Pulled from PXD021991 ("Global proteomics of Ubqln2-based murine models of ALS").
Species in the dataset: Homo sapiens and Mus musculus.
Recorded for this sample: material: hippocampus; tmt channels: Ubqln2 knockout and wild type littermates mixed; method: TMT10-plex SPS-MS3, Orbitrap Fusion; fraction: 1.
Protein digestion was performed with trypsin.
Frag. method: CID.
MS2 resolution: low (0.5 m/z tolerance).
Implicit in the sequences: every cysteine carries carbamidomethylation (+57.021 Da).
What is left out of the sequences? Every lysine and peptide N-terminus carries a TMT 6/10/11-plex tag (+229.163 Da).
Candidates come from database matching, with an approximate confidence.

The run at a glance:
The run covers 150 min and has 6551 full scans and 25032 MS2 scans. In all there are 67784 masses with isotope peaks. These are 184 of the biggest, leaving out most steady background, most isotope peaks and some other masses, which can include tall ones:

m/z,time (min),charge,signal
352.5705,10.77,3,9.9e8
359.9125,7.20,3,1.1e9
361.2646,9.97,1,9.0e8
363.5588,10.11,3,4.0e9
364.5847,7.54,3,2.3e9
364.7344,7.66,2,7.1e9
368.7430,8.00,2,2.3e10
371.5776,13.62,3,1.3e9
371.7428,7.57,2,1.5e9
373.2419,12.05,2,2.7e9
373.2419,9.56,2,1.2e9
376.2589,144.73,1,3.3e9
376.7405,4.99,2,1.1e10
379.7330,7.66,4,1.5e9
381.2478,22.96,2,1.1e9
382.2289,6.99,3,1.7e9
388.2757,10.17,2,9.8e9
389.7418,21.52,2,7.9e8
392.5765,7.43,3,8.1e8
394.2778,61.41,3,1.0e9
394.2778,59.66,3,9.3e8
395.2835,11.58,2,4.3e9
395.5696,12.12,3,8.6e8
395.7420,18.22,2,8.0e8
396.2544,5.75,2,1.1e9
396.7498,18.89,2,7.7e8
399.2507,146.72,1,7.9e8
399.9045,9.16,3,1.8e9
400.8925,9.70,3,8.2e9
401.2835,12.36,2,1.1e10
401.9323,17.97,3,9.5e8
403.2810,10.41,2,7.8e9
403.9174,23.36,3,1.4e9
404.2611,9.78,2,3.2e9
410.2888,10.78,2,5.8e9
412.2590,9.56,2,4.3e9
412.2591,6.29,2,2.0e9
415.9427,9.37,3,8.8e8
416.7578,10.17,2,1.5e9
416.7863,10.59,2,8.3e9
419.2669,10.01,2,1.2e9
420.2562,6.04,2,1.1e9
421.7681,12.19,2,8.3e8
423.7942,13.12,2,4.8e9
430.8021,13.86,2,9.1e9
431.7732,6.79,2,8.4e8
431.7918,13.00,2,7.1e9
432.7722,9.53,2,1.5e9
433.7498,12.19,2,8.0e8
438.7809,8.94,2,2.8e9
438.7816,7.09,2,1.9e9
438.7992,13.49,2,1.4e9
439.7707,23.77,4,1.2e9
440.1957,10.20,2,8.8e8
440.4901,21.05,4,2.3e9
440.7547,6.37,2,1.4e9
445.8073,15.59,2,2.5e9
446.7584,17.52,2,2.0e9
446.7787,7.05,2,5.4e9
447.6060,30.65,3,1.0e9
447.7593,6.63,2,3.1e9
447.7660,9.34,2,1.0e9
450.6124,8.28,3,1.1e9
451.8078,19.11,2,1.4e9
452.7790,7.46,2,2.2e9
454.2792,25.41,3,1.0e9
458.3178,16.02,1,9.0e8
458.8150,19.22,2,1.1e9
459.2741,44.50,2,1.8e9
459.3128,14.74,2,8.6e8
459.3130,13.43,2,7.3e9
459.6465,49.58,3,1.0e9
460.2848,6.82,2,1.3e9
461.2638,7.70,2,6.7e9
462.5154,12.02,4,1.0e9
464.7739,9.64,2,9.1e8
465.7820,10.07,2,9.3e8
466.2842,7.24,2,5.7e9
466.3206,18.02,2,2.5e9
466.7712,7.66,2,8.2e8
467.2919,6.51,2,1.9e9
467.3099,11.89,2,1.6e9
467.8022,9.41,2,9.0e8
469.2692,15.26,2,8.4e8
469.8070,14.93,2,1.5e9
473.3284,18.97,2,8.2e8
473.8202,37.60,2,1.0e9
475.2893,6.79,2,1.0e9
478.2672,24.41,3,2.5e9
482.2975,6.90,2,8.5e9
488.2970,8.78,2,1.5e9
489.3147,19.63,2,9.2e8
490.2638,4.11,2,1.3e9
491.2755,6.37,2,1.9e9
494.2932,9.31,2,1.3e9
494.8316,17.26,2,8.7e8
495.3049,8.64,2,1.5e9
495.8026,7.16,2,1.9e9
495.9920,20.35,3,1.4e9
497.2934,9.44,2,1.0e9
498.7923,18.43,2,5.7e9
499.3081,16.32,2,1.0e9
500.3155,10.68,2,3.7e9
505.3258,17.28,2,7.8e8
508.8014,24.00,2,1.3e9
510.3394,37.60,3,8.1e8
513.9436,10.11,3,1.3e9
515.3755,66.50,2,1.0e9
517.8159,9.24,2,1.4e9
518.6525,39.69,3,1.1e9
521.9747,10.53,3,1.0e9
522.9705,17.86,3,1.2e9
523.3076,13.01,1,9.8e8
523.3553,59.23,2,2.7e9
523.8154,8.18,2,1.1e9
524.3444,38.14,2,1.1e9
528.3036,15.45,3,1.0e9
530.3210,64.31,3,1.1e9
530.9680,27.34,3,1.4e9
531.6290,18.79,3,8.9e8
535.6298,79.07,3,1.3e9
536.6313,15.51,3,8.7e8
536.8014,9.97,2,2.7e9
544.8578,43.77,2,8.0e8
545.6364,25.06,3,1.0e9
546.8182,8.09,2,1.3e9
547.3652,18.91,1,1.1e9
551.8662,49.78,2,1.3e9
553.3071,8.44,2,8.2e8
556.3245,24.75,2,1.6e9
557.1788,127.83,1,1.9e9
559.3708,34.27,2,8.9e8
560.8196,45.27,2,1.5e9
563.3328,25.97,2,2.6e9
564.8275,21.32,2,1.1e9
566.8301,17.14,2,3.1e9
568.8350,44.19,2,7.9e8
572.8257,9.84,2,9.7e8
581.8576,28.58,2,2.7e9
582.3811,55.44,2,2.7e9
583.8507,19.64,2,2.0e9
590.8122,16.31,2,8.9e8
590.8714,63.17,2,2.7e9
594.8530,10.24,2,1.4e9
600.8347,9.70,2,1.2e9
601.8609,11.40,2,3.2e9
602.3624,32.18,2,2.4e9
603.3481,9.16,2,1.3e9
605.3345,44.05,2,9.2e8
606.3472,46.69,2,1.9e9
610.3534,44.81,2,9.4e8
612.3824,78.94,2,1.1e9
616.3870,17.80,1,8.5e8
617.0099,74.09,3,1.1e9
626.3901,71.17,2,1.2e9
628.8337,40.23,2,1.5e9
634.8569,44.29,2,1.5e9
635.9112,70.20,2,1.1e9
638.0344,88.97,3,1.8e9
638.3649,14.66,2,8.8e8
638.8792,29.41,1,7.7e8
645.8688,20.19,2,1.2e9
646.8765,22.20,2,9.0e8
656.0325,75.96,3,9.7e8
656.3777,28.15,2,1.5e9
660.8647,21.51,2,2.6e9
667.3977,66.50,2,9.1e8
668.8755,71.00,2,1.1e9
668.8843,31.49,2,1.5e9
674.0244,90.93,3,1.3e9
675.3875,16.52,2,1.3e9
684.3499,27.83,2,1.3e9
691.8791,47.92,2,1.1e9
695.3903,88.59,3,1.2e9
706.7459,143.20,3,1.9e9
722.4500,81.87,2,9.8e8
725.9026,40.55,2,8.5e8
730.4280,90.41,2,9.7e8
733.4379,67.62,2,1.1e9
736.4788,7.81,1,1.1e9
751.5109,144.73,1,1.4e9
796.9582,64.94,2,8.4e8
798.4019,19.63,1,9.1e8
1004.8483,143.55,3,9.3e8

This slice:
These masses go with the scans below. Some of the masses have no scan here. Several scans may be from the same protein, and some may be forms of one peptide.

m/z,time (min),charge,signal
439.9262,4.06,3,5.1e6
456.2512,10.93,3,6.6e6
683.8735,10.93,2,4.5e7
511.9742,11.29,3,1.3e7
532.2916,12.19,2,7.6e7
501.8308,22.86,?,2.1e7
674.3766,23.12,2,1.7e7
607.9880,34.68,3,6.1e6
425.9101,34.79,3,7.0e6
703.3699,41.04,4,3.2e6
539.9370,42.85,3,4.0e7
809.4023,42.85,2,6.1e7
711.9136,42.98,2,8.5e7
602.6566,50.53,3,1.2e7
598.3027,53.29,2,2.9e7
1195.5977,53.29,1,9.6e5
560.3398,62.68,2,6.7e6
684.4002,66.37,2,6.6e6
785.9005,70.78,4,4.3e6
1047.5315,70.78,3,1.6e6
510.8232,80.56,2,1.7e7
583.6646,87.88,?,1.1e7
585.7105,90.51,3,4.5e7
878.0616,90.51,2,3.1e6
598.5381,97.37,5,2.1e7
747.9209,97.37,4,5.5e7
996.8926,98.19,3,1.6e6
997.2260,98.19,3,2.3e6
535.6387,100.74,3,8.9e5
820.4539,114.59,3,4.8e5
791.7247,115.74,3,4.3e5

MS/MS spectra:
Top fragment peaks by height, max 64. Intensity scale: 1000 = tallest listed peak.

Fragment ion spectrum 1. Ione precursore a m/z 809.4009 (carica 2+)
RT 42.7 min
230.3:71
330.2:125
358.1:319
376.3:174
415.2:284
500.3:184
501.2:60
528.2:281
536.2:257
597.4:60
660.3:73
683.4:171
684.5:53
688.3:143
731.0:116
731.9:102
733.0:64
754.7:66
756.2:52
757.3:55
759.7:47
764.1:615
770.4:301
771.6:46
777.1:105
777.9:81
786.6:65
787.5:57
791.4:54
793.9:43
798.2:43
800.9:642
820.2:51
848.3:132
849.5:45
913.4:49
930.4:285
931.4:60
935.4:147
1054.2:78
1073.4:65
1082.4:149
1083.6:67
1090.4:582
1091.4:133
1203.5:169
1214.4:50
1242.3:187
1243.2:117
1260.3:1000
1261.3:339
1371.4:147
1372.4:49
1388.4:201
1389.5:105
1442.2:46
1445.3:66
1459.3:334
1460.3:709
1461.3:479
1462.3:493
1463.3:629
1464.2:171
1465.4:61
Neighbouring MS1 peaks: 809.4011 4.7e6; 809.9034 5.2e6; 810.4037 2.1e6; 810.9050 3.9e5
Likeliest peptide: QGLCCSFCK
Est. probability: 0.99
Peak annotations:
y8+: 1260.3
y6+: 1090.4
y8+ isotope: 1261.3
b1+: 358.1
y4+: 770.4
y5+: 930.4
b2+: 415.2
b3+: 528.2
y2+: 536.2
b8+: 1242.3
a3+: 500.3
y1+: 376.3
y3+: 683.4
y7+: 1203.5
b7+: 1082.4
b6+: 935.4
b4+: 688.3
y6+ isotope: 1091.4
b5+: 848.3
a1+: 330.2
b8+ isotope: 1243.2
a4+: 660.3
y6-NH3+: 1073.4
y5+ isotope: 931.4
y3+ isotope: 684.5
a8+: 1214.4
y5-NH3+: 913.4
y4+ isotope: 771.6
b5+ isotope: 849.5

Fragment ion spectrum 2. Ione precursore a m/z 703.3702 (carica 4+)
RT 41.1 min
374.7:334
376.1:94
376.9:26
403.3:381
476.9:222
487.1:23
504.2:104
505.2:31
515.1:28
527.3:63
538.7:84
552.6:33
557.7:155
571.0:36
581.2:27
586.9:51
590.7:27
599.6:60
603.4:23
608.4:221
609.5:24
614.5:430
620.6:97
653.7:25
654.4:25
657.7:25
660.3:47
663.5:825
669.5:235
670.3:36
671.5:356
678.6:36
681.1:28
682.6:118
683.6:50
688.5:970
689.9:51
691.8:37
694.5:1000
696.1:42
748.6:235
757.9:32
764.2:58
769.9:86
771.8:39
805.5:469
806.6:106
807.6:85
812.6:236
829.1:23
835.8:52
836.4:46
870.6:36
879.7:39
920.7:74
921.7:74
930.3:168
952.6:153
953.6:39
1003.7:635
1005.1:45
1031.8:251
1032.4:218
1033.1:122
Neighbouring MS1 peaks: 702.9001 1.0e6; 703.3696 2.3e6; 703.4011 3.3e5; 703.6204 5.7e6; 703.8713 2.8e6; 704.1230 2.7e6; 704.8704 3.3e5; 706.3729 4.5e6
Likeliest peptide: HRPHEVGSVQWAGSTFGPM[Oxidation]QK
Est. probability: 0.99
Peak annotations:
b17+++: 688.5
b16++: 1003.7
y5+: 805.5
y5++: 403.3
y4++: 374.7
b20+++: 812.6
y4+: 748.6
b16+++: 669.5
y6++: 476.9
b17++: 1032.4
b15++: 930.3
b13+++: 557.7
y6+: 952.6
y5+ isotope: 806.6
y2+: 504.2
b3+ or b15+++: 620.6
y1+: 376.1
b19+++: 769.9
b12+++: 538.7
b14++: 879.7
y6+ isotope: 953.6
y2+ isotope: 505.2
y1+ isotope: 376.9
b3-NH3+: 603.4

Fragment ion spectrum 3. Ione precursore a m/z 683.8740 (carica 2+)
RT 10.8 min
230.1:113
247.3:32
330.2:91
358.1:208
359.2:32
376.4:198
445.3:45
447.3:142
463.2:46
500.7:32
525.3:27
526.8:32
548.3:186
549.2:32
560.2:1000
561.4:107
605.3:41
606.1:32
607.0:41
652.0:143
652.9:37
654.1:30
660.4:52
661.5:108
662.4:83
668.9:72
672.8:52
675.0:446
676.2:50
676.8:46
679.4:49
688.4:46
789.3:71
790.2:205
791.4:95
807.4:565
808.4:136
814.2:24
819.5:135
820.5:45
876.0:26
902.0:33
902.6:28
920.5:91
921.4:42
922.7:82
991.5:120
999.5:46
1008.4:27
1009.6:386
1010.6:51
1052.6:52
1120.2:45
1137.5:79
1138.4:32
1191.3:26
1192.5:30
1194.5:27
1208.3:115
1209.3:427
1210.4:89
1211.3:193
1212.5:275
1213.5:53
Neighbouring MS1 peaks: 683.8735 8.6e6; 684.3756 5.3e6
Likeliest peptide: QSDQMTAK
Est. probability: 0.99
Peak annotations:
b3+: 560.2
y5+: 807.4
precursor-H2O++: 675.0
y7+: 1009.6
b1+: 358.1
y1+: 376.4
y3+: 548.3
y2+: 447.3
y5+ isotope: 808.4
b5+: 819.5
b7+: 991.5
y4-H2O+: 661.5
b3+ isotope: 561.4
a1+: 330.2
b6+: 920.5
y6+: 922.7
a4+: 660.4
y7+ isotope: 1010.6
y4+: 679.4
b4+: 688.4
b5+ isotope: 820.5
b2+: 445.3
b6+ isotope: 921.4
y3+ isotope: 549.2

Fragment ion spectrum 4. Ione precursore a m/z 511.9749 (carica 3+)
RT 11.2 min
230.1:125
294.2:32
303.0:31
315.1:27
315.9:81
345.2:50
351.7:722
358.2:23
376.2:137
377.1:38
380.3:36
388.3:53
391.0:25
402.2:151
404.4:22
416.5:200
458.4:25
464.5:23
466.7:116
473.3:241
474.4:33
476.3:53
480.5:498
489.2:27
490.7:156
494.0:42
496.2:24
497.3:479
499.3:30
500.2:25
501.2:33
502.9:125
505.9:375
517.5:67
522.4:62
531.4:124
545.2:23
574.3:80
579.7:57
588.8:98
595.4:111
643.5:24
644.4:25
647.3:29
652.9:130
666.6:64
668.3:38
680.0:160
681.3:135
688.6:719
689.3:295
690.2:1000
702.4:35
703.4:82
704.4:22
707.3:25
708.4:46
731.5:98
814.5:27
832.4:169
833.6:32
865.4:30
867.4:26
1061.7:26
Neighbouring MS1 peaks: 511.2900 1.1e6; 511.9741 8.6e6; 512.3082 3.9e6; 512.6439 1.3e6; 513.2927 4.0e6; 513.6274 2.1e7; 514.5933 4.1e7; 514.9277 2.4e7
Likeliest peptide: KDEETPK
Est. probability: 0.99
Peak annotations:
b2++: 351.7
b4++: 480.5
precursor-H2O+++: 505.9
y2+: 473.3
b3++ or y5++: 416.5
y5+: 832.4
y1+: 376.2
b5++: 531.4
y4+: 703.4
y3+: 574.3
y1+ isotope: 377.1
b2+: 702.4
y5+ isotope: 833.6
b5+: 1061.7
y1-H2O+: 358.2
y4+ isotope: 704.4

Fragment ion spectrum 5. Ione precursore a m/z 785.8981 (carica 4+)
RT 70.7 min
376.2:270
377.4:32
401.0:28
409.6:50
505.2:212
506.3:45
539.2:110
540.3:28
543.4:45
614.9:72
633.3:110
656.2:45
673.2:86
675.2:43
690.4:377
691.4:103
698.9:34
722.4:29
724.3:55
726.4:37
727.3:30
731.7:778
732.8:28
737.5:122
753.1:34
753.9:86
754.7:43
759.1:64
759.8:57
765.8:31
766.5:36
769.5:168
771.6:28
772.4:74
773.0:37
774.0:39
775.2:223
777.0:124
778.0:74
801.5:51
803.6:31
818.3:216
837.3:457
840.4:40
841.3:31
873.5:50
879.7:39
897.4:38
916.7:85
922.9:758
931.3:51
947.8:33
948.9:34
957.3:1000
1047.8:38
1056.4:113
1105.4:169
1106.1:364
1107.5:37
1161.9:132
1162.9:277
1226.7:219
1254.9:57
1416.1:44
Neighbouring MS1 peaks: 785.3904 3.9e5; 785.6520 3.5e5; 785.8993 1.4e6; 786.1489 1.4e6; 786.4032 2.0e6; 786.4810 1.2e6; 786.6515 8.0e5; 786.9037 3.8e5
Likeliest peptide: STASPVPCEEQCHSLPTVLQGQEK
Est. probability: 0.90
Peak annotations:
b15++: 957.3
y4+: 690.4
y1+: 376.2
y5+: 818.3
y2+: 505.2
b18++: 1105.4
b19++: 1161.9
y16++ or b17++: 1056.4
y3+: 633.3
y4+ isotope: 691.4
b5+: 673.2
b6+: 772.4
y9++: 614.9
y6+: 931.3
y2+ isotope: 506.3
y1+ isotope: 377.4

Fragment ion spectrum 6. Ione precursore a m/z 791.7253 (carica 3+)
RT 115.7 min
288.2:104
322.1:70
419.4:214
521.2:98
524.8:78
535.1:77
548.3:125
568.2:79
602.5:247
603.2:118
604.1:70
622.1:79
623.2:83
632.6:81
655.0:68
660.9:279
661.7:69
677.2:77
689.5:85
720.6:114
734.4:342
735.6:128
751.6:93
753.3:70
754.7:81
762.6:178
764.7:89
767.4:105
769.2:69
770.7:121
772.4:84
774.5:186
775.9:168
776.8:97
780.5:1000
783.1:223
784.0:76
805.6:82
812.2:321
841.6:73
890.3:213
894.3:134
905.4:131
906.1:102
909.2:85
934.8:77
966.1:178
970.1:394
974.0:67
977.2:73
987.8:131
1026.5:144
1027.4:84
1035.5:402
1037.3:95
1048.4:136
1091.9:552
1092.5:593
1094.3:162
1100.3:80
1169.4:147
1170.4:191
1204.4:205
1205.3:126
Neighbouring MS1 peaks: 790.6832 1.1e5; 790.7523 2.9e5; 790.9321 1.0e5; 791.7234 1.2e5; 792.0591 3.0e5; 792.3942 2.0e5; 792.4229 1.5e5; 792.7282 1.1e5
Likeliest peptide: AYSVEDFQPENLESGGVFR
Est. probability: 0.90
Peak annotations:
b12++: 812.2
y11++: 602.5
y11+: 1204.4
b8+: 1169.4
b17++: 1026.5
b6+: 894.3
y11+ isotope: 1205.3
y18++: 1037.3
y6+: 622.1
y5+: 535.1
b16++: 977.2
y2+: 322.1

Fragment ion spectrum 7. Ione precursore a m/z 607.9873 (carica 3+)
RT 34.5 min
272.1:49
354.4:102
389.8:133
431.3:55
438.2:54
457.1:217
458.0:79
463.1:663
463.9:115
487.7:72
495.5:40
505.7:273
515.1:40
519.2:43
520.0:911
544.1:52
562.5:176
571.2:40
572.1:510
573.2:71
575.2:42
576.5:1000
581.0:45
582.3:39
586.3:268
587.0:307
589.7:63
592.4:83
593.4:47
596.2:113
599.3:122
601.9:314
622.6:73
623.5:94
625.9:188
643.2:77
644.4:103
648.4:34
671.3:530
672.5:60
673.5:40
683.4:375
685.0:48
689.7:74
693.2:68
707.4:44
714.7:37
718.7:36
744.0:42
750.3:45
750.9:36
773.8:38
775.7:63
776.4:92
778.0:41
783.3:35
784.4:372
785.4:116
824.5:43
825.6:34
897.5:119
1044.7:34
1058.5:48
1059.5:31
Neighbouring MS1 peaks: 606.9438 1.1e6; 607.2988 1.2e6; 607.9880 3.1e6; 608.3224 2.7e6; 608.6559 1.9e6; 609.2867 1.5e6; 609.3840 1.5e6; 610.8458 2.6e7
Likeliest peptide: AHGPDAM[Oxidation]ILVDGQPR
Est. probability: 0.99
Peak annotations:
b9++: 576.5
b8++: 520.0
b7++: 463.1
y6+: 671.3
y5+: 572.1
b11++: 683.4
y7+: 784.4
precursor-H2O+++: 601.9
y4+: 457.1
b10++: 625.9
b6++: 389.8
y8+: 897.5
y7+ isotope: 785.4
b5++: 354.4
b4+: 592.4
y4+ isotope: 458.0
y5+ isotope: 573.2
y6+ isotope: 672.5
b2+: 438.2
y2+: 272.1
b5+: 707.4
b14++: 824.5
b3+: 495.5
y9+: 1044.7

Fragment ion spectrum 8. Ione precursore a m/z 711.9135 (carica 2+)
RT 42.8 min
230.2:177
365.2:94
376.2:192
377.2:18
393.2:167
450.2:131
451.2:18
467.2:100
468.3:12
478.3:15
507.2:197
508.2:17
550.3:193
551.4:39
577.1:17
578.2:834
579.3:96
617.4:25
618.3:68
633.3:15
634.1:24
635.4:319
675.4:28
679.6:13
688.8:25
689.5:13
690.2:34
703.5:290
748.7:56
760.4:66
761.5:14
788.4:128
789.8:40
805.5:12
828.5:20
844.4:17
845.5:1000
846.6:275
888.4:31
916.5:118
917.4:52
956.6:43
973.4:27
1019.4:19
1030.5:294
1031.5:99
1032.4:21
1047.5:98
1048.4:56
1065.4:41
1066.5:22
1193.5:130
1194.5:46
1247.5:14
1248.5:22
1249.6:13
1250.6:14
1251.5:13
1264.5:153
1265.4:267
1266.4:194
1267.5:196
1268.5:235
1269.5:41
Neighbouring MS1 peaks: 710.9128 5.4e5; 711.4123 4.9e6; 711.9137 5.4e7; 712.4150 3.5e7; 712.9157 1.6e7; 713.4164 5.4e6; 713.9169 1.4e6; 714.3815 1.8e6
Likeliest peptide: YGQPIQMK
Est. probability: 0.99
Peak annotations:
y5+: 845.5
b3+: 578.2
y3+: 635.4
y7+: 1030.5
y5+ isotope: 846.6
y2+: 507.2
a3+: 550.3
y1+: 376.2
b1+: 393.2
b2+: 450.2
b5+: 788.4
b6+: 916.5
y7+ isotope: 1031.5
b7+: 1047.5
b3+ isotope: 579.3
a1+: 365.2
y3-NH3+: 618.3
a5+: 760.4
b7+ isotope: 1048.4
b6+ isotope: 917.4
y6-NH3+: 956.6
a6+: 888.4
b4+: 675.4
y6+: 973.4
y3-H2O+: 617.4
y5-NH3+: 828.5
y1+ isotope: 377.2
b2+ isotope: 451.2
y2+ isotope: 508.2

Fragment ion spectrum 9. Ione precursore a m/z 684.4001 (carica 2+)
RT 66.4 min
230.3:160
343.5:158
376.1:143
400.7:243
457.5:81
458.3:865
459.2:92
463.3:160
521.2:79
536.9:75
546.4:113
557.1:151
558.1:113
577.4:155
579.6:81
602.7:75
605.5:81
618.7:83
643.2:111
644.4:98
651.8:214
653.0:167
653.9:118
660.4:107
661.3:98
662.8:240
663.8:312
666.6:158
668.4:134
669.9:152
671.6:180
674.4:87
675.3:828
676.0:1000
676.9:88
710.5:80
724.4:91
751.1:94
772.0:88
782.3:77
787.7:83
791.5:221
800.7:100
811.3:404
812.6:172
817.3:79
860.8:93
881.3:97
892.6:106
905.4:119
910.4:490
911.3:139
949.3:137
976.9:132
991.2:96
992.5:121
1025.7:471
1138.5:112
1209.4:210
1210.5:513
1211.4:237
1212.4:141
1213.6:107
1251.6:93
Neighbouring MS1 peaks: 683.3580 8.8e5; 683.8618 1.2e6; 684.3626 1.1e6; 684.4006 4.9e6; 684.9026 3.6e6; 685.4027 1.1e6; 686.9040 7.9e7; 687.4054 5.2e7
Likeliest peptide: IDVSFNSK
Est. probability: 0.99
Peak annotations:
b2+: 458.3
precursor-H2O++: 675.3
y6+: 910.4
y7+: 1025.7
y5+: 811.3
b5+: 791.5
y2+: 463.3
y3+: 577.4
b3+: 557.1
y1+: 376.1
y6+ isotope: 911.3
b7+: 992.5
b6+: 905.4
y6-H2O+: 892.6
b2+ isotope: 459.2
y4+: 724.4

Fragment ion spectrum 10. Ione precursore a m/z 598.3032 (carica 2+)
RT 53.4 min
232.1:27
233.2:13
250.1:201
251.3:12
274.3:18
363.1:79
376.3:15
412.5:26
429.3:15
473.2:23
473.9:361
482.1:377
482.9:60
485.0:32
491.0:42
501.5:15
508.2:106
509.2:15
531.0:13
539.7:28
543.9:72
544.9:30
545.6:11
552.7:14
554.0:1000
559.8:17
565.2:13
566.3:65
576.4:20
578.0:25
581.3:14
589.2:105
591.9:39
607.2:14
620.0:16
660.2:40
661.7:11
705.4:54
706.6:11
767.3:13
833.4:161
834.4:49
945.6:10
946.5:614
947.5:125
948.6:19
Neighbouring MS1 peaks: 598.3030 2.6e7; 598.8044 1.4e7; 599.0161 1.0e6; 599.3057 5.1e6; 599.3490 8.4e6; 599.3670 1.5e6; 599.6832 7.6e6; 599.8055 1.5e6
Likeliest peptide: AQFEQLCA
Est. probability: 0.99
Peak annotations:
b6+: 946.5
y2+: 250.1
b5+: 833.4
b6+ isotope: 947.5
precursor-H2O++: 589.2
y3+: 363.1
b4+: 705.4
b5+ isotope: 834.4
y4+: 491.0
y2-H2O+: 232.1
y4-H2O+: 473.2
b3+: 576.4

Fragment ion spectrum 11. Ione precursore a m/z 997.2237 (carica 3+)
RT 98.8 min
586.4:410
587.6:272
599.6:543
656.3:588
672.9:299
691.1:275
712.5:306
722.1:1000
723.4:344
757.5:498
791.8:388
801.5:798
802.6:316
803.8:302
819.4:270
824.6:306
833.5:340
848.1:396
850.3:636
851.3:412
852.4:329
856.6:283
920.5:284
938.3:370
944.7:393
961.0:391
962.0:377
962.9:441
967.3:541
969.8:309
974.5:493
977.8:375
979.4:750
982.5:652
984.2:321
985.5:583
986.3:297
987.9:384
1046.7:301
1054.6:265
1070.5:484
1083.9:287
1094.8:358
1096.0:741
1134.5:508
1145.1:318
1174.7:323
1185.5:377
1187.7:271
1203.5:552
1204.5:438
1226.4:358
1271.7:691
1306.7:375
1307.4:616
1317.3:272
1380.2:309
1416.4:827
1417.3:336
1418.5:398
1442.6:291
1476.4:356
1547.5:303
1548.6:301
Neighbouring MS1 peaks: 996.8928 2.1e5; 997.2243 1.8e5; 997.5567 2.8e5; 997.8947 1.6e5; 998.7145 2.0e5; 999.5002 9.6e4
Likeliest peptide: KVDGQQTIIACIESHQFQAK as its M+1 isotope
Est. probability: 0.75
Alternatives: KVDGQQ[Deamidated]TIIACIESHQFQAK (0.10); KVDGQ[Deamidated]QTIIACIESHQFQAK (0.05)
Peak annotations for the first candidate:
b3+ or y19+++: 801.5
b18++: 1271.7
y5+: 850.3
b19++: 1307.4
y8+: 1203.5
b16++: 1134.5
y8+ isotope: 1204.5
y5+ isotope: 851.3
y14++: 938.3
y17++: 1094.8
y10+: 1476.4
y11+: 1547.5
y11+ isotope: 1548.6
a7+: 1187.7

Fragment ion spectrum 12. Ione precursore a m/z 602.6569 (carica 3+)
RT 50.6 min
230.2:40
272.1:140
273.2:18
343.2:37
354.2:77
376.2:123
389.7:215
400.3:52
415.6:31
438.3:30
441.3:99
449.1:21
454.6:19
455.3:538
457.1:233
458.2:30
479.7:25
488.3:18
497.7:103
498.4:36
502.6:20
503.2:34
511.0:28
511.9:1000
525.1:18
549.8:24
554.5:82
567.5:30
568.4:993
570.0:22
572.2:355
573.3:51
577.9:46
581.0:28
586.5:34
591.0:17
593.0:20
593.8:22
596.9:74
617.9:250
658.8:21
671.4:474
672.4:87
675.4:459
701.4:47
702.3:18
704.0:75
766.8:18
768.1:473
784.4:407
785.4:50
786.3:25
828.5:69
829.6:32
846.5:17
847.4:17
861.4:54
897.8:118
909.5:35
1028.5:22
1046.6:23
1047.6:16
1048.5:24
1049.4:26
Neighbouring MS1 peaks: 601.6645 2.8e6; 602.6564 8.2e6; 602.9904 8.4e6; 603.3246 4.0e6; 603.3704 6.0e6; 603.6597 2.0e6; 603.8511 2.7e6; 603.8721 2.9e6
Relative to scan 7, this peptide measures about 15.99 Da lighter. Shared peaks include scan 7's b5++, b6++, y2+, y4+, y5+, y6+, y7+ and y8+. Moved by the same mass, divided by the ion's charge: scan 7's b7++ to 455.3, b8++ to 511.9, b9++ to 568.4, b10++ to 617.9, b11++ to 675.4.
Likeliest peptide: AHGPDAMILVDGQPR
Est. probability: 0.99
Peak annotations:
b8++: 511.9
b9++: 568.4
b7++: 455.3
y6+: 671.4
b13++: 768.1
b11++: 675.4
y7+: 784.4
y5+: 572.2
b10++: 617.9
y4+: 457.1
b6++: 389.7
y2+: 272.1
y8+: 897.8
y6+ isotope: 672.4
b5++: 354.2
b12++: 704.0
y3+: 400.3
y5+ isotope: 573.3
y7+ isotope: 785.4
b7+: 909.5
y4+ isotope: 458.2
b2+: 438.3
y9+: 1028.5

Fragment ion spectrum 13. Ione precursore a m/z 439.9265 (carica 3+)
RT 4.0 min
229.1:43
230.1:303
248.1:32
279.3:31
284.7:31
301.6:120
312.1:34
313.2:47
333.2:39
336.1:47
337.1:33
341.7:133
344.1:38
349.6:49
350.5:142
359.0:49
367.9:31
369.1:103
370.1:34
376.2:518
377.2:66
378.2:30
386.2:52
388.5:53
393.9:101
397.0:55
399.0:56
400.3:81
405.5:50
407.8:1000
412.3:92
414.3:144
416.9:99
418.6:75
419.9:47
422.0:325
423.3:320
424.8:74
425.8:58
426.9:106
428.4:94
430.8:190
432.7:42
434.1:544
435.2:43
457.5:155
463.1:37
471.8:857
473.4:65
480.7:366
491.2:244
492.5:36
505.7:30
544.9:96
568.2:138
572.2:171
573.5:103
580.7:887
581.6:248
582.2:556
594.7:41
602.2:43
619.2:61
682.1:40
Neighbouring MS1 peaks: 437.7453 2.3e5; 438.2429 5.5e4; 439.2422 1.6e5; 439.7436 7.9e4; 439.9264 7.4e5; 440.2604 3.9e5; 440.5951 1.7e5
Likeliest peptide: RAQNQDK
Est. probability: 0.95
Peak annotations:
b6++: 471.8
precursor-H2O+++: 434.1
y1+: 376.2
y2+: 491.2
b5++: 414.3
b4++: 350.5
b3-NH3+: 568.2
y1+ isotope: 377.2
b1+: 386.2

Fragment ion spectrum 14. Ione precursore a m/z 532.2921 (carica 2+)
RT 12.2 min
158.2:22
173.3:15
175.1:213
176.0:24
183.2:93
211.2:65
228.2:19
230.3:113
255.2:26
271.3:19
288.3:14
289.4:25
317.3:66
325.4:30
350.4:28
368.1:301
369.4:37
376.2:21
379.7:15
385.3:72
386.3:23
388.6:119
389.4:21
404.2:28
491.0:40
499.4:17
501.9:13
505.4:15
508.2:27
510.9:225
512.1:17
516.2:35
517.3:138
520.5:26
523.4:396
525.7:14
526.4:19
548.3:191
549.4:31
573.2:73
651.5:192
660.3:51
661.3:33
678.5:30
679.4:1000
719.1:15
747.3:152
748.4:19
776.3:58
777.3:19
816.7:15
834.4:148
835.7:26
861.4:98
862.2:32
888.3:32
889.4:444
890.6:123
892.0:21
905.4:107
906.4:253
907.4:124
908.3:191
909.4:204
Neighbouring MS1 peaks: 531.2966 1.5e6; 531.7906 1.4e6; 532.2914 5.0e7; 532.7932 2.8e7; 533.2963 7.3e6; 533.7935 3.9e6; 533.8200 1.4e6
Likeliest peptide: SSSGMPIR
Est. probability: 0.99
Peak annotations:
b5+: 679.4
b7+: 889.4
precursor-H2O++: 523.4
y3-NH3+: 368.1
y1+: 175.1
b4+: 548.3
y7+: 747.3
b7+ isotope: 890.6
a7+: 861.4
y5+: 573.2
y3+: 385.3
b1+: 317.3
b6+: 776.3
y6+: 660.3
y4+: 516.2
b4+ isotope: 549.4
b2+: 404.2
a2+: 376.2
b6+ isotope: 777.3

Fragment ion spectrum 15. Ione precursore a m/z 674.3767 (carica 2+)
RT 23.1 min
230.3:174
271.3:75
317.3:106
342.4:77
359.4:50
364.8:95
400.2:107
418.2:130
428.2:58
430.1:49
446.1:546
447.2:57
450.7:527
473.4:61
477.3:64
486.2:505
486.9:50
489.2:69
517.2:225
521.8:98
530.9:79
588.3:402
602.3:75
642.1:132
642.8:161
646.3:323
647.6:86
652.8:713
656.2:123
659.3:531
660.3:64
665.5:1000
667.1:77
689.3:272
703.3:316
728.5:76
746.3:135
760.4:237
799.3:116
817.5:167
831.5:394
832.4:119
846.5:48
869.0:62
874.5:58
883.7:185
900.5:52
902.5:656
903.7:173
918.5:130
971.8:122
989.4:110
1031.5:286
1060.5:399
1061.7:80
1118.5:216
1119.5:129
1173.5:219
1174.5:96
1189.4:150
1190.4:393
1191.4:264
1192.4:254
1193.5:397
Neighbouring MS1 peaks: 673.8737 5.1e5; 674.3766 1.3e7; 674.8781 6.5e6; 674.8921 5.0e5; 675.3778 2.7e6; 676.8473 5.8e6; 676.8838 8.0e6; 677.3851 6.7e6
Likeliest peptide: SEAAASATAALR
Est. probability: 0.99
Peak annotations:
precursor-H2O++: 665.5
y10+: 902.5
b2+: 446.1
b5+: 659.3
b4+: 588.3
b10+: 1060.5
y9+: 831.5
y11+: 1031.5
y7+: 689.3
y8+: 760.4
b3+: 517.2
b11+: 1173.5
b7+: 817.5
b6+: 746.3
a2+: 418.2
b8+: 918.5
y9+ isotope: 832.4
b7-H2O+: 799.3
b9+: 989.4
b11+ isotope: 1174.5
b10+ isotope: 1061.7
b6-H2O+: 728.5
y6+: 602.3
a3+: 489.2
b5+ isotope: 660.3
b2-H2O+: 428.2
b2+ isotope: 447.2
b8-H2O+: 900.5
y3+: 359.4

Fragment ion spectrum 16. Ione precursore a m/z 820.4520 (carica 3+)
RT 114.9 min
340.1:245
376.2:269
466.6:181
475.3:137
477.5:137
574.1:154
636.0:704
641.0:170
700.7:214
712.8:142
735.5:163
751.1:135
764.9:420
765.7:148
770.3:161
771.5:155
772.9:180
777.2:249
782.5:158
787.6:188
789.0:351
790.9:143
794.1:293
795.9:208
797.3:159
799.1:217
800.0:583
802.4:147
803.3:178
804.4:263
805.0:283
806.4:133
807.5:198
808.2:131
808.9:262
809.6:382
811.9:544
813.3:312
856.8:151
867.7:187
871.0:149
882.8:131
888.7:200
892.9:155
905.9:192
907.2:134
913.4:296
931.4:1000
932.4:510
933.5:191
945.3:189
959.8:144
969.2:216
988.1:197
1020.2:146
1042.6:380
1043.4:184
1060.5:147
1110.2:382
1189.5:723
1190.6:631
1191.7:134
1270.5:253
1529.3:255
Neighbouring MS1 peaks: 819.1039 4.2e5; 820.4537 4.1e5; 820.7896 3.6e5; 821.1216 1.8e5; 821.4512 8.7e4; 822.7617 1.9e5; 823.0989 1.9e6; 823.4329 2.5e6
Likeliest peptide: QVLATGQDFPLEPVEETK
Est. probability: 0.99
Peak annotations:
y6+: 931.4
b9+: 1189.5
y9++: 636.0
b9+ isotope: 1190.6
y6+ isotope: 932.4
b12++: 764.9
b17++ or b8+: 1042.6
b13++: 813.3
y6-H2O+: 913.4
y1+: 376.2
b13-H2O++: 804.4
y9+: 1270.5
y15++: 945.3
y4+: 735.5
y7+: 1060.5

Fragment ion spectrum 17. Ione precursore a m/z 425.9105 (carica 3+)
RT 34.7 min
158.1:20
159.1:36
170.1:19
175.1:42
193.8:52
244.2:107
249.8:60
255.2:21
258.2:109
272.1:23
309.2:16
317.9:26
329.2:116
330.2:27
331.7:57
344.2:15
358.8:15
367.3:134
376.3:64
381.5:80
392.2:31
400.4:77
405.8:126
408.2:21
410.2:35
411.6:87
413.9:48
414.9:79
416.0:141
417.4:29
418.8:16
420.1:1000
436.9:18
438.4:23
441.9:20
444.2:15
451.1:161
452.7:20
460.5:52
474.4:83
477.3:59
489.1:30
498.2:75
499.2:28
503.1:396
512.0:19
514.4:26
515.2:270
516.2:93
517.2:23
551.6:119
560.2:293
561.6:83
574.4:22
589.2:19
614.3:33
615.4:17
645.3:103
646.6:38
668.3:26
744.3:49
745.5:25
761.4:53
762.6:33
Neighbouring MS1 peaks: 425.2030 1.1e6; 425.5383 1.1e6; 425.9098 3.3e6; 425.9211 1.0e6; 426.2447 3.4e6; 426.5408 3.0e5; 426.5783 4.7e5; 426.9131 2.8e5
Likeliest peptide: REFVWGPR
Est. probability: 0.99
Peak annotations:
precursor-H2O+++: 420.1
b6++: 503.1
y4+ or b2+: 515.2
b7++: 551.6
y3+: 329.2
y4++ or b2++: 258.2
b3-NH3+: 645.3
b5++: 474.4
y1+: 175.1
Imm-W: 159.1
y5+: 614.3
y2+: 272.1
y5+ isotope: 615.4

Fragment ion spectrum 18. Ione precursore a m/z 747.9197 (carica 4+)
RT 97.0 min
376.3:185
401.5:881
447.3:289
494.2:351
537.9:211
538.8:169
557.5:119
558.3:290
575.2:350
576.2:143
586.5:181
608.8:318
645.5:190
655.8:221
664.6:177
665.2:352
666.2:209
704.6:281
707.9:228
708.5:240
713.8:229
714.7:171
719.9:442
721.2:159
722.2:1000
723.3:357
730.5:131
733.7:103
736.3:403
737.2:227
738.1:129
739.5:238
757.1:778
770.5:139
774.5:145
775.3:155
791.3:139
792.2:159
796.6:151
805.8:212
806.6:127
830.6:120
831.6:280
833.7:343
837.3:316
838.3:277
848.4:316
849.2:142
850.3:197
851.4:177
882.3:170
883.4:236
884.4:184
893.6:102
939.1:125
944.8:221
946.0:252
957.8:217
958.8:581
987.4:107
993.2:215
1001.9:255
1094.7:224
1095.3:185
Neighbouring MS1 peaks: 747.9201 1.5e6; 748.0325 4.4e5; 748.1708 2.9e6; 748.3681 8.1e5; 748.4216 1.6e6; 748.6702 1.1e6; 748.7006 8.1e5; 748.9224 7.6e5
Likeliest peptide: KVDGQQTIIACIESHQFQAK
Est. probability: 0.99
Peak annotations:
y4+: 722.2
b3++: 401.5
b10++: 757.1
y4+ isotope: 723.3
b8++: 665.2
y6++ or b5++: 494.2
y3+: 575.2
b18+++: 848.4
b11++: 837.3
y2+: 447.3
y15++ or b14++: 1001.9
y17++: 1094.7
y7++: 537.9
y5+: 850.3
y1+: 376.3
y11++: 774.5
y3+ isotope: 576.2
y6+: 987.4
b12++: 893.6

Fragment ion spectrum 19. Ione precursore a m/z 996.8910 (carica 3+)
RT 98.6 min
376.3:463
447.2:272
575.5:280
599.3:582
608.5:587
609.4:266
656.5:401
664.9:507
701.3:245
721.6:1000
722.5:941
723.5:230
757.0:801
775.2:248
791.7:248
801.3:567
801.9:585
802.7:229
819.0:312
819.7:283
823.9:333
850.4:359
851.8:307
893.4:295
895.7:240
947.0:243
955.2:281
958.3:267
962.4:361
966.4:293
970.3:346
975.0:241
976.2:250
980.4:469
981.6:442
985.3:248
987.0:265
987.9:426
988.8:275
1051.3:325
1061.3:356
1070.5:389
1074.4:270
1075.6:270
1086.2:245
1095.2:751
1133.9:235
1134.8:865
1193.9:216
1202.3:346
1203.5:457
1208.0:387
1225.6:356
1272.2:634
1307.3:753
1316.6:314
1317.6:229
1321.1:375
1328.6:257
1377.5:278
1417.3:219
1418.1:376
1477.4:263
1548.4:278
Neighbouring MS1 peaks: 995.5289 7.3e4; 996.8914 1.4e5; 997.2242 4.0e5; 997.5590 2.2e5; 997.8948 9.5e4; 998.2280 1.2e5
Same neutral mass as scan 18, at another charge, but 2 min later. Shared peaks include that scan's b8++, b10++, b12++, y1+, y2+, y3+ and y5+.
Likeliest peptide: KVDGQQTIIACIESHQFQAK
Est. probability: 0.99
Peak annotations:
b9++: 721.6
b10++: 757.0
b19++: 1307.3
b18++: 1272.2
b7++: 608.5
b8++: 664.9
y1+: 376.3
y8+: 1203.5
b15++: 1070.5
b17++: 1208.0
y5+: 850.4
y9+: 1316.6
b12++: 893.4
y3+: 575.5
y2+: 447.2
y7+: 1074.4
b13++: 958.3
b8+: 1328.6
y9+ isotope: 1317.6

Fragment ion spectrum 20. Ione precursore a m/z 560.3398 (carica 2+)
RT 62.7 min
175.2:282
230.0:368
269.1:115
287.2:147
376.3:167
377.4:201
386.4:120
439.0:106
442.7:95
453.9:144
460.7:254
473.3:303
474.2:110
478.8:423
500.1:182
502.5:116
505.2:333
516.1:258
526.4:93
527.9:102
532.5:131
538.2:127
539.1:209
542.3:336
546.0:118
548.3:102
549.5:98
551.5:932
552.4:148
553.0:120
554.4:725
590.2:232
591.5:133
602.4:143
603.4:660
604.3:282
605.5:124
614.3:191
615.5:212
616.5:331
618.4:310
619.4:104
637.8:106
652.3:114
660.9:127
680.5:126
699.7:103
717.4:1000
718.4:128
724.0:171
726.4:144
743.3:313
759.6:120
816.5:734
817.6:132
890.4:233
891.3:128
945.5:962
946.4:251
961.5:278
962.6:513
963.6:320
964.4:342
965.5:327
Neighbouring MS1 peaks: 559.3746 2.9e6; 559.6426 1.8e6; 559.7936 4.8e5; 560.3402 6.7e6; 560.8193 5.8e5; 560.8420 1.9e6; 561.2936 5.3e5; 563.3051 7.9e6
Likeliest peptide: FQLVVER
Est. probability: 0.98
Peak annotations:
b4+: 717.4
b6+: 945.5
precursor-H2O++: 551.5
b5+: 816.5
b2+: 505.2
y6+: 743.3
b3+: 618.4
y1+: 175.2
b6+ isotope: 946.4
a3+: 590.2
y5+: 615.5
y6-NH3+: 726.4
b5+ isotope: 817.6
b4+ isotope: 718.4
b3+ isotope: 619.4

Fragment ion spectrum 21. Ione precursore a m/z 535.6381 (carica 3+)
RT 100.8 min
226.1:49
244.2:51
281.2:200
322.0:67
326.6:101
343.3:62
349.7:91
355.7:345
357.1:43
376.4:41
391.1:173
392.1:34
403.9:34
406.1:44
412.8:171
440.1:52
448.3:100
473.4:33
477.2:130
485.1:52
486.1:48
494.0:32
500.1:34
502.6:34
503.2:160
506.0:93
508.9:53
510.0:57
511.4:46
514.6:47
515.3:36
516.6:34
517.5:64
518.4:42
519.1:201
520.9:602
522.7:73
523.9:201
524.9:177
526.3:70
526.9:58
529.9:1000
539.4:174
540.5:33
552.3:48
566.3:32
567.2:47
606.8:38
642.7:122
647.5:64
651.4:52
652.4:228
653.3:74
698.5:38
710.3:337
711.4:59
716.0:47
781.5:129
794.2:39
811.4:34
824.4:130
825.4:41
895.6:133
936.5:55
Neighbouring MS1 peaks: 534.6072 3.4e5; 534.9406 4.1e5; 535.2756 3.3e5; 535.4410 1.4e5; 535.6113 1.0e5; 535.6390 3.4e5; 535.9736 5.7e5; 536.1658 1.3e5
Likeliest peptide: IPVIENPQYFR
Est. probability: 0.99
Peak annotations:
precursor-H2O+++: 529.9
y5++: 355.7
y5+: 710.3
b4+: 652.4
b3+: 539.4
b5++: 391.1
y6++: 412.8
b6+: 895.6
y6+: 824.4
y7++: 477.2
b5+: 781.5
b9++: 642.7
b6++: 448.3
b4+ isotope: 653.3
b1+: 343.3
y5+ isotope: 711.4
b10++: 716.0
a3+: 511.4
y6+ isotope: 825.4
b3+ isotope: 540.5

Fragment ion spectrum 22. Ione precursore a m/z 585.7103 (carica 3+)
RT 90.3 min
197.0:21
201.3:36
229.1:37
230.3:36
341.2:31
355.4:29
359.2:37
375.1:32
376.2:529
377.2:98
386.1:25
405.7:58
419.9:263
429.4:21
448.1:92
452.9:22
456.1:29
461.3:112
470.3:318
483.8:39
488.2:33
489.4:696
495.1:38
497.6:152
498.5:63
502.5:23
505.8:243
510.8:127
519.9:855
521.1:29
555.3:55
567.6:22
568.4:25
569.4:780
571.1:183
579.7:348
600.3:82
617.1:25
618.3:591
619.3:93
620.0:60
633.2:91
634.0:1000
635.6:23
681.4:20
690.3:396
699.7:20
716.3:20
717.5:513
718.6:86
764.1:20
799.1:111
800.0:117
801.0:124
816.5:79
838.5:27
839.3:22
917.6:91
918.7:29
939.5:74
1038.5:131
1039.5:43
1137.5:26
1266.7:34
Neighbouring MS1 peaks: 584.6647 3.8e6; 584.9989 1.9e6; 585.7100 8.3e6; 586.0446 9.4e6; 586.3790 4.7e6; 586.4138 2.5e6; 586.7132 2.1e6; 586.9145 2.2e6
Likeliest peptide: RPILETVVEIK
Est. probability: 0.99
Peak annotations:
b9++: 634.0
b7++: 519.9
b8++: 569.4
y2+: 489.4
y3+: 618.3
y1+: 376.2
y4+: 717.5
b10++: 690.3
precursor-H2O+++: 579.7
b6++: 470.3
b5++: 419.9
b7+: 1038.5
b7-H2O++: 510.8
b6-H2O++: 461.3
y1+ isotope: 377.2
y3+ isotope: 619.3
y6+: 917.6
y4+ isotope: 718.6
y3-H2O+: 600.3
y5+: 816.5
b6+: 939.5
b7+ isotope: 1039.5
b9+: 1266.7
y6+ isotope: 918.7
b4++: 355.4
b5+: 838.5
b8+: 1137.5
a3+: 568.4
b1+: 386.1

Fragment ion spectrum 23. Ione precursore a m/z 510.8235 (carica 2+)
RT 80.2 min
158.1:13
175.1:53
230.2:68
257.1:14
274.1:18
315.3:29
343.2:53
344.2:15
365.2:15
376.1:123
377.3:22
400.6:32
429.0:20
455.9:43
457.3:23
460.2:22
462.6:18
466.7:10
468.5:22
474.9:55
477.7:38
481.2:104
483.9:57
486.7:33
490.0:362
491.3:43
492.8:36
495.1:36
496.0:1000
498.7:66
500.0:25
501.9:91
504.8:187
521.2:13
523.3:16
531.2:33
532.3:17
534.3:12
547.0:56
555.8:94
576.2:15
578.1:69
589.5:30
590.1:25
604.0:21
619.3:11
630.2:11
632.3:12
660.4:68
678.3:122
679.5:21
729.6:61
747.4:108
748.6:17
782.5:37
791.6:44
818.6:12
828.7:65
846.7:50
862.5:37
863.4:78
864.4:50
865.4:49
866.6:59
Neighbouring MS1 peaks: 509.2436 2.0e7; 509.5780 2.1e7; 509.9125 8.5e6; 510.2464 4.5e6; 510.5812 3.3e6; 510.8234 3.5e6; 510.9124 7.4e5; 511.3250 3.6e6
Likeliest peptide: LFGLSVR
Est. probability: 0.98
Peak annotations:
y6+: 678.3
b5+: 747.4
precursor-H2O++: 501.9
b1+: 343.2
y1+: 175.1
y5+: 531.2
a1+: 315.3
y4-NH3+: 457.3
y6+ isotope: 679.5
b5+ isotope: 748.6

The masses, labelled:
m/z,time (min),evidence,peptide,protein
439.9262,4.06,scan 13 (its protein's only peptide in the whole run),RAQNQDK,Atpaf1 (rests on one peptide)
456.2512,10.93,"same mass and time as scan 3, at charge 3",QSDQMTAK,Brinp1
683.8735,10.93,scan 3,QSDQMTAK,Brinp1
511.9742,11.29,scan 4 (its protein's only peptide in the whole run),KDEETPK,Rsf1 (rests on one peptide)
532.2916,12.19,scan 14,SSSGMPIR,Add2
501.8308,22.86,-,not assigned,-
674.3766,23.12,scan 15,SEAAASATAALR,Jmy
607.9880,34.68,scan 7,AHGPDAM[Oxidation]ILVDGQPR,Ntrk3
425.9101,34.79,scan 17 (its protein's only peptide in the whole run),REFVWGPR,Ogfr (rests on one peptide)
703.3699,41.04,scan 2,HRPHEVGSVQWAGSTFGPM[Oxidation]QK,Add2
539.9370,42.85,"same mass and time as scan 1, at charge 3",QGLCCSFCK,Dgkb
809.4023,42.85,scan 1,QGLCCSFCK,Dgkb
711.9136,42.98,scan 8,YGQPIQMK,Hspa4l
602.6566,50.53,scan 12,AHGPDAMILVDGQPR,Ntrk3
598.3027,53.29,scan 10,AQFEQLCA,Hspa4l
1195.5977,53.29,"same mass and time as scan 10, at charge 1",AQFEQLCA,Hspa4l
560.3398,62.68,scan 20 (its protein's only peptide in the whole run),FQLVVER,Ctc1 (rests on one peptide)
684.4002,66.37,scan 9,IDVSFNSK,Nid2
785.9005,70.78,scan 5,STASPVPCEEQCHSLPTVLQGQEK,Jmy
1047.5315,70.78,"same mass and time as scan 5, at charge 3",STASPVPCEEQCHSLPTVLQGQEK,Jmy
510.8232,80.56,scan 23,LFGLSVR,Brinp1
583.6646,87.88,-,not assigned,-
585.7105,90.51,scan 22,RPILETVVEIK,Dlg2
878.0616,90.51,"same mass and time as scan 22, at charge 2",RPILETVVEIK,Dlg2
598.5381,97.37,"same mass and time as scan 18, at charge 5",KVDGQQTIIACIESHQFQAK,Capza2
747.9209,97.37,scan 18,KVDGQQTIIACIESHQFQAK,Capza2
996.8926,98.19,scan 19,KVDGQQTIIACIESHQFQAK,Capza2
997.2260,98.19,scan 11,KVDGQQTIIACIESHQFQAK as its M+1 isotope (modification uncertain),Capza2
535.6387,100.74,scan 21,IPVIENPQYFR,Ntrk3
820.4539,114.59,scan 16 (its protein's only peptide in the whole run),QVLATGQDFPLEPVEETK,Alkbh1 (rests on one peptide)
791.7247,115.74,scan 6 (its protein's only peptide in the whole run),AYSVEDFQPENLESGGVFR,Sstr1 (rests on one peptide)

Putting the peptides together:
- Scans 2 and 14: 2 peptides of Beta-adducin (Add2, Q9QYB8). These scans cover residues 337-357 and 471-478 of its 725 residues.
- Scans 3 and 23: 2 peptides of BMP/retinoic acid-inducible neural-specific protein 1 (Brinp1, Q920P3). These scans cover residues 363-369 and 751-758 of its 760 residues.
- Scans 5 and 15: 2 peptides of Junction-mediating and -regulatory protein (Jmy, Q9QXM1). These scans cover residues 82-93 and 701-724 of its 983 residues.
- Scans 7, 12 and 21: 2 peptides of NT-3 growth factor receptor (Ntrk3, Q6VNS1). These scans cover residues 508-518 and 631-645 of its 825 residues.
- Scans 8 and 10: 2 peptides of Heat shock 70 kDa protein 4L (Hspa4l, P48722). These scans cover residues 304-311 and 684-691 of its 838 residues.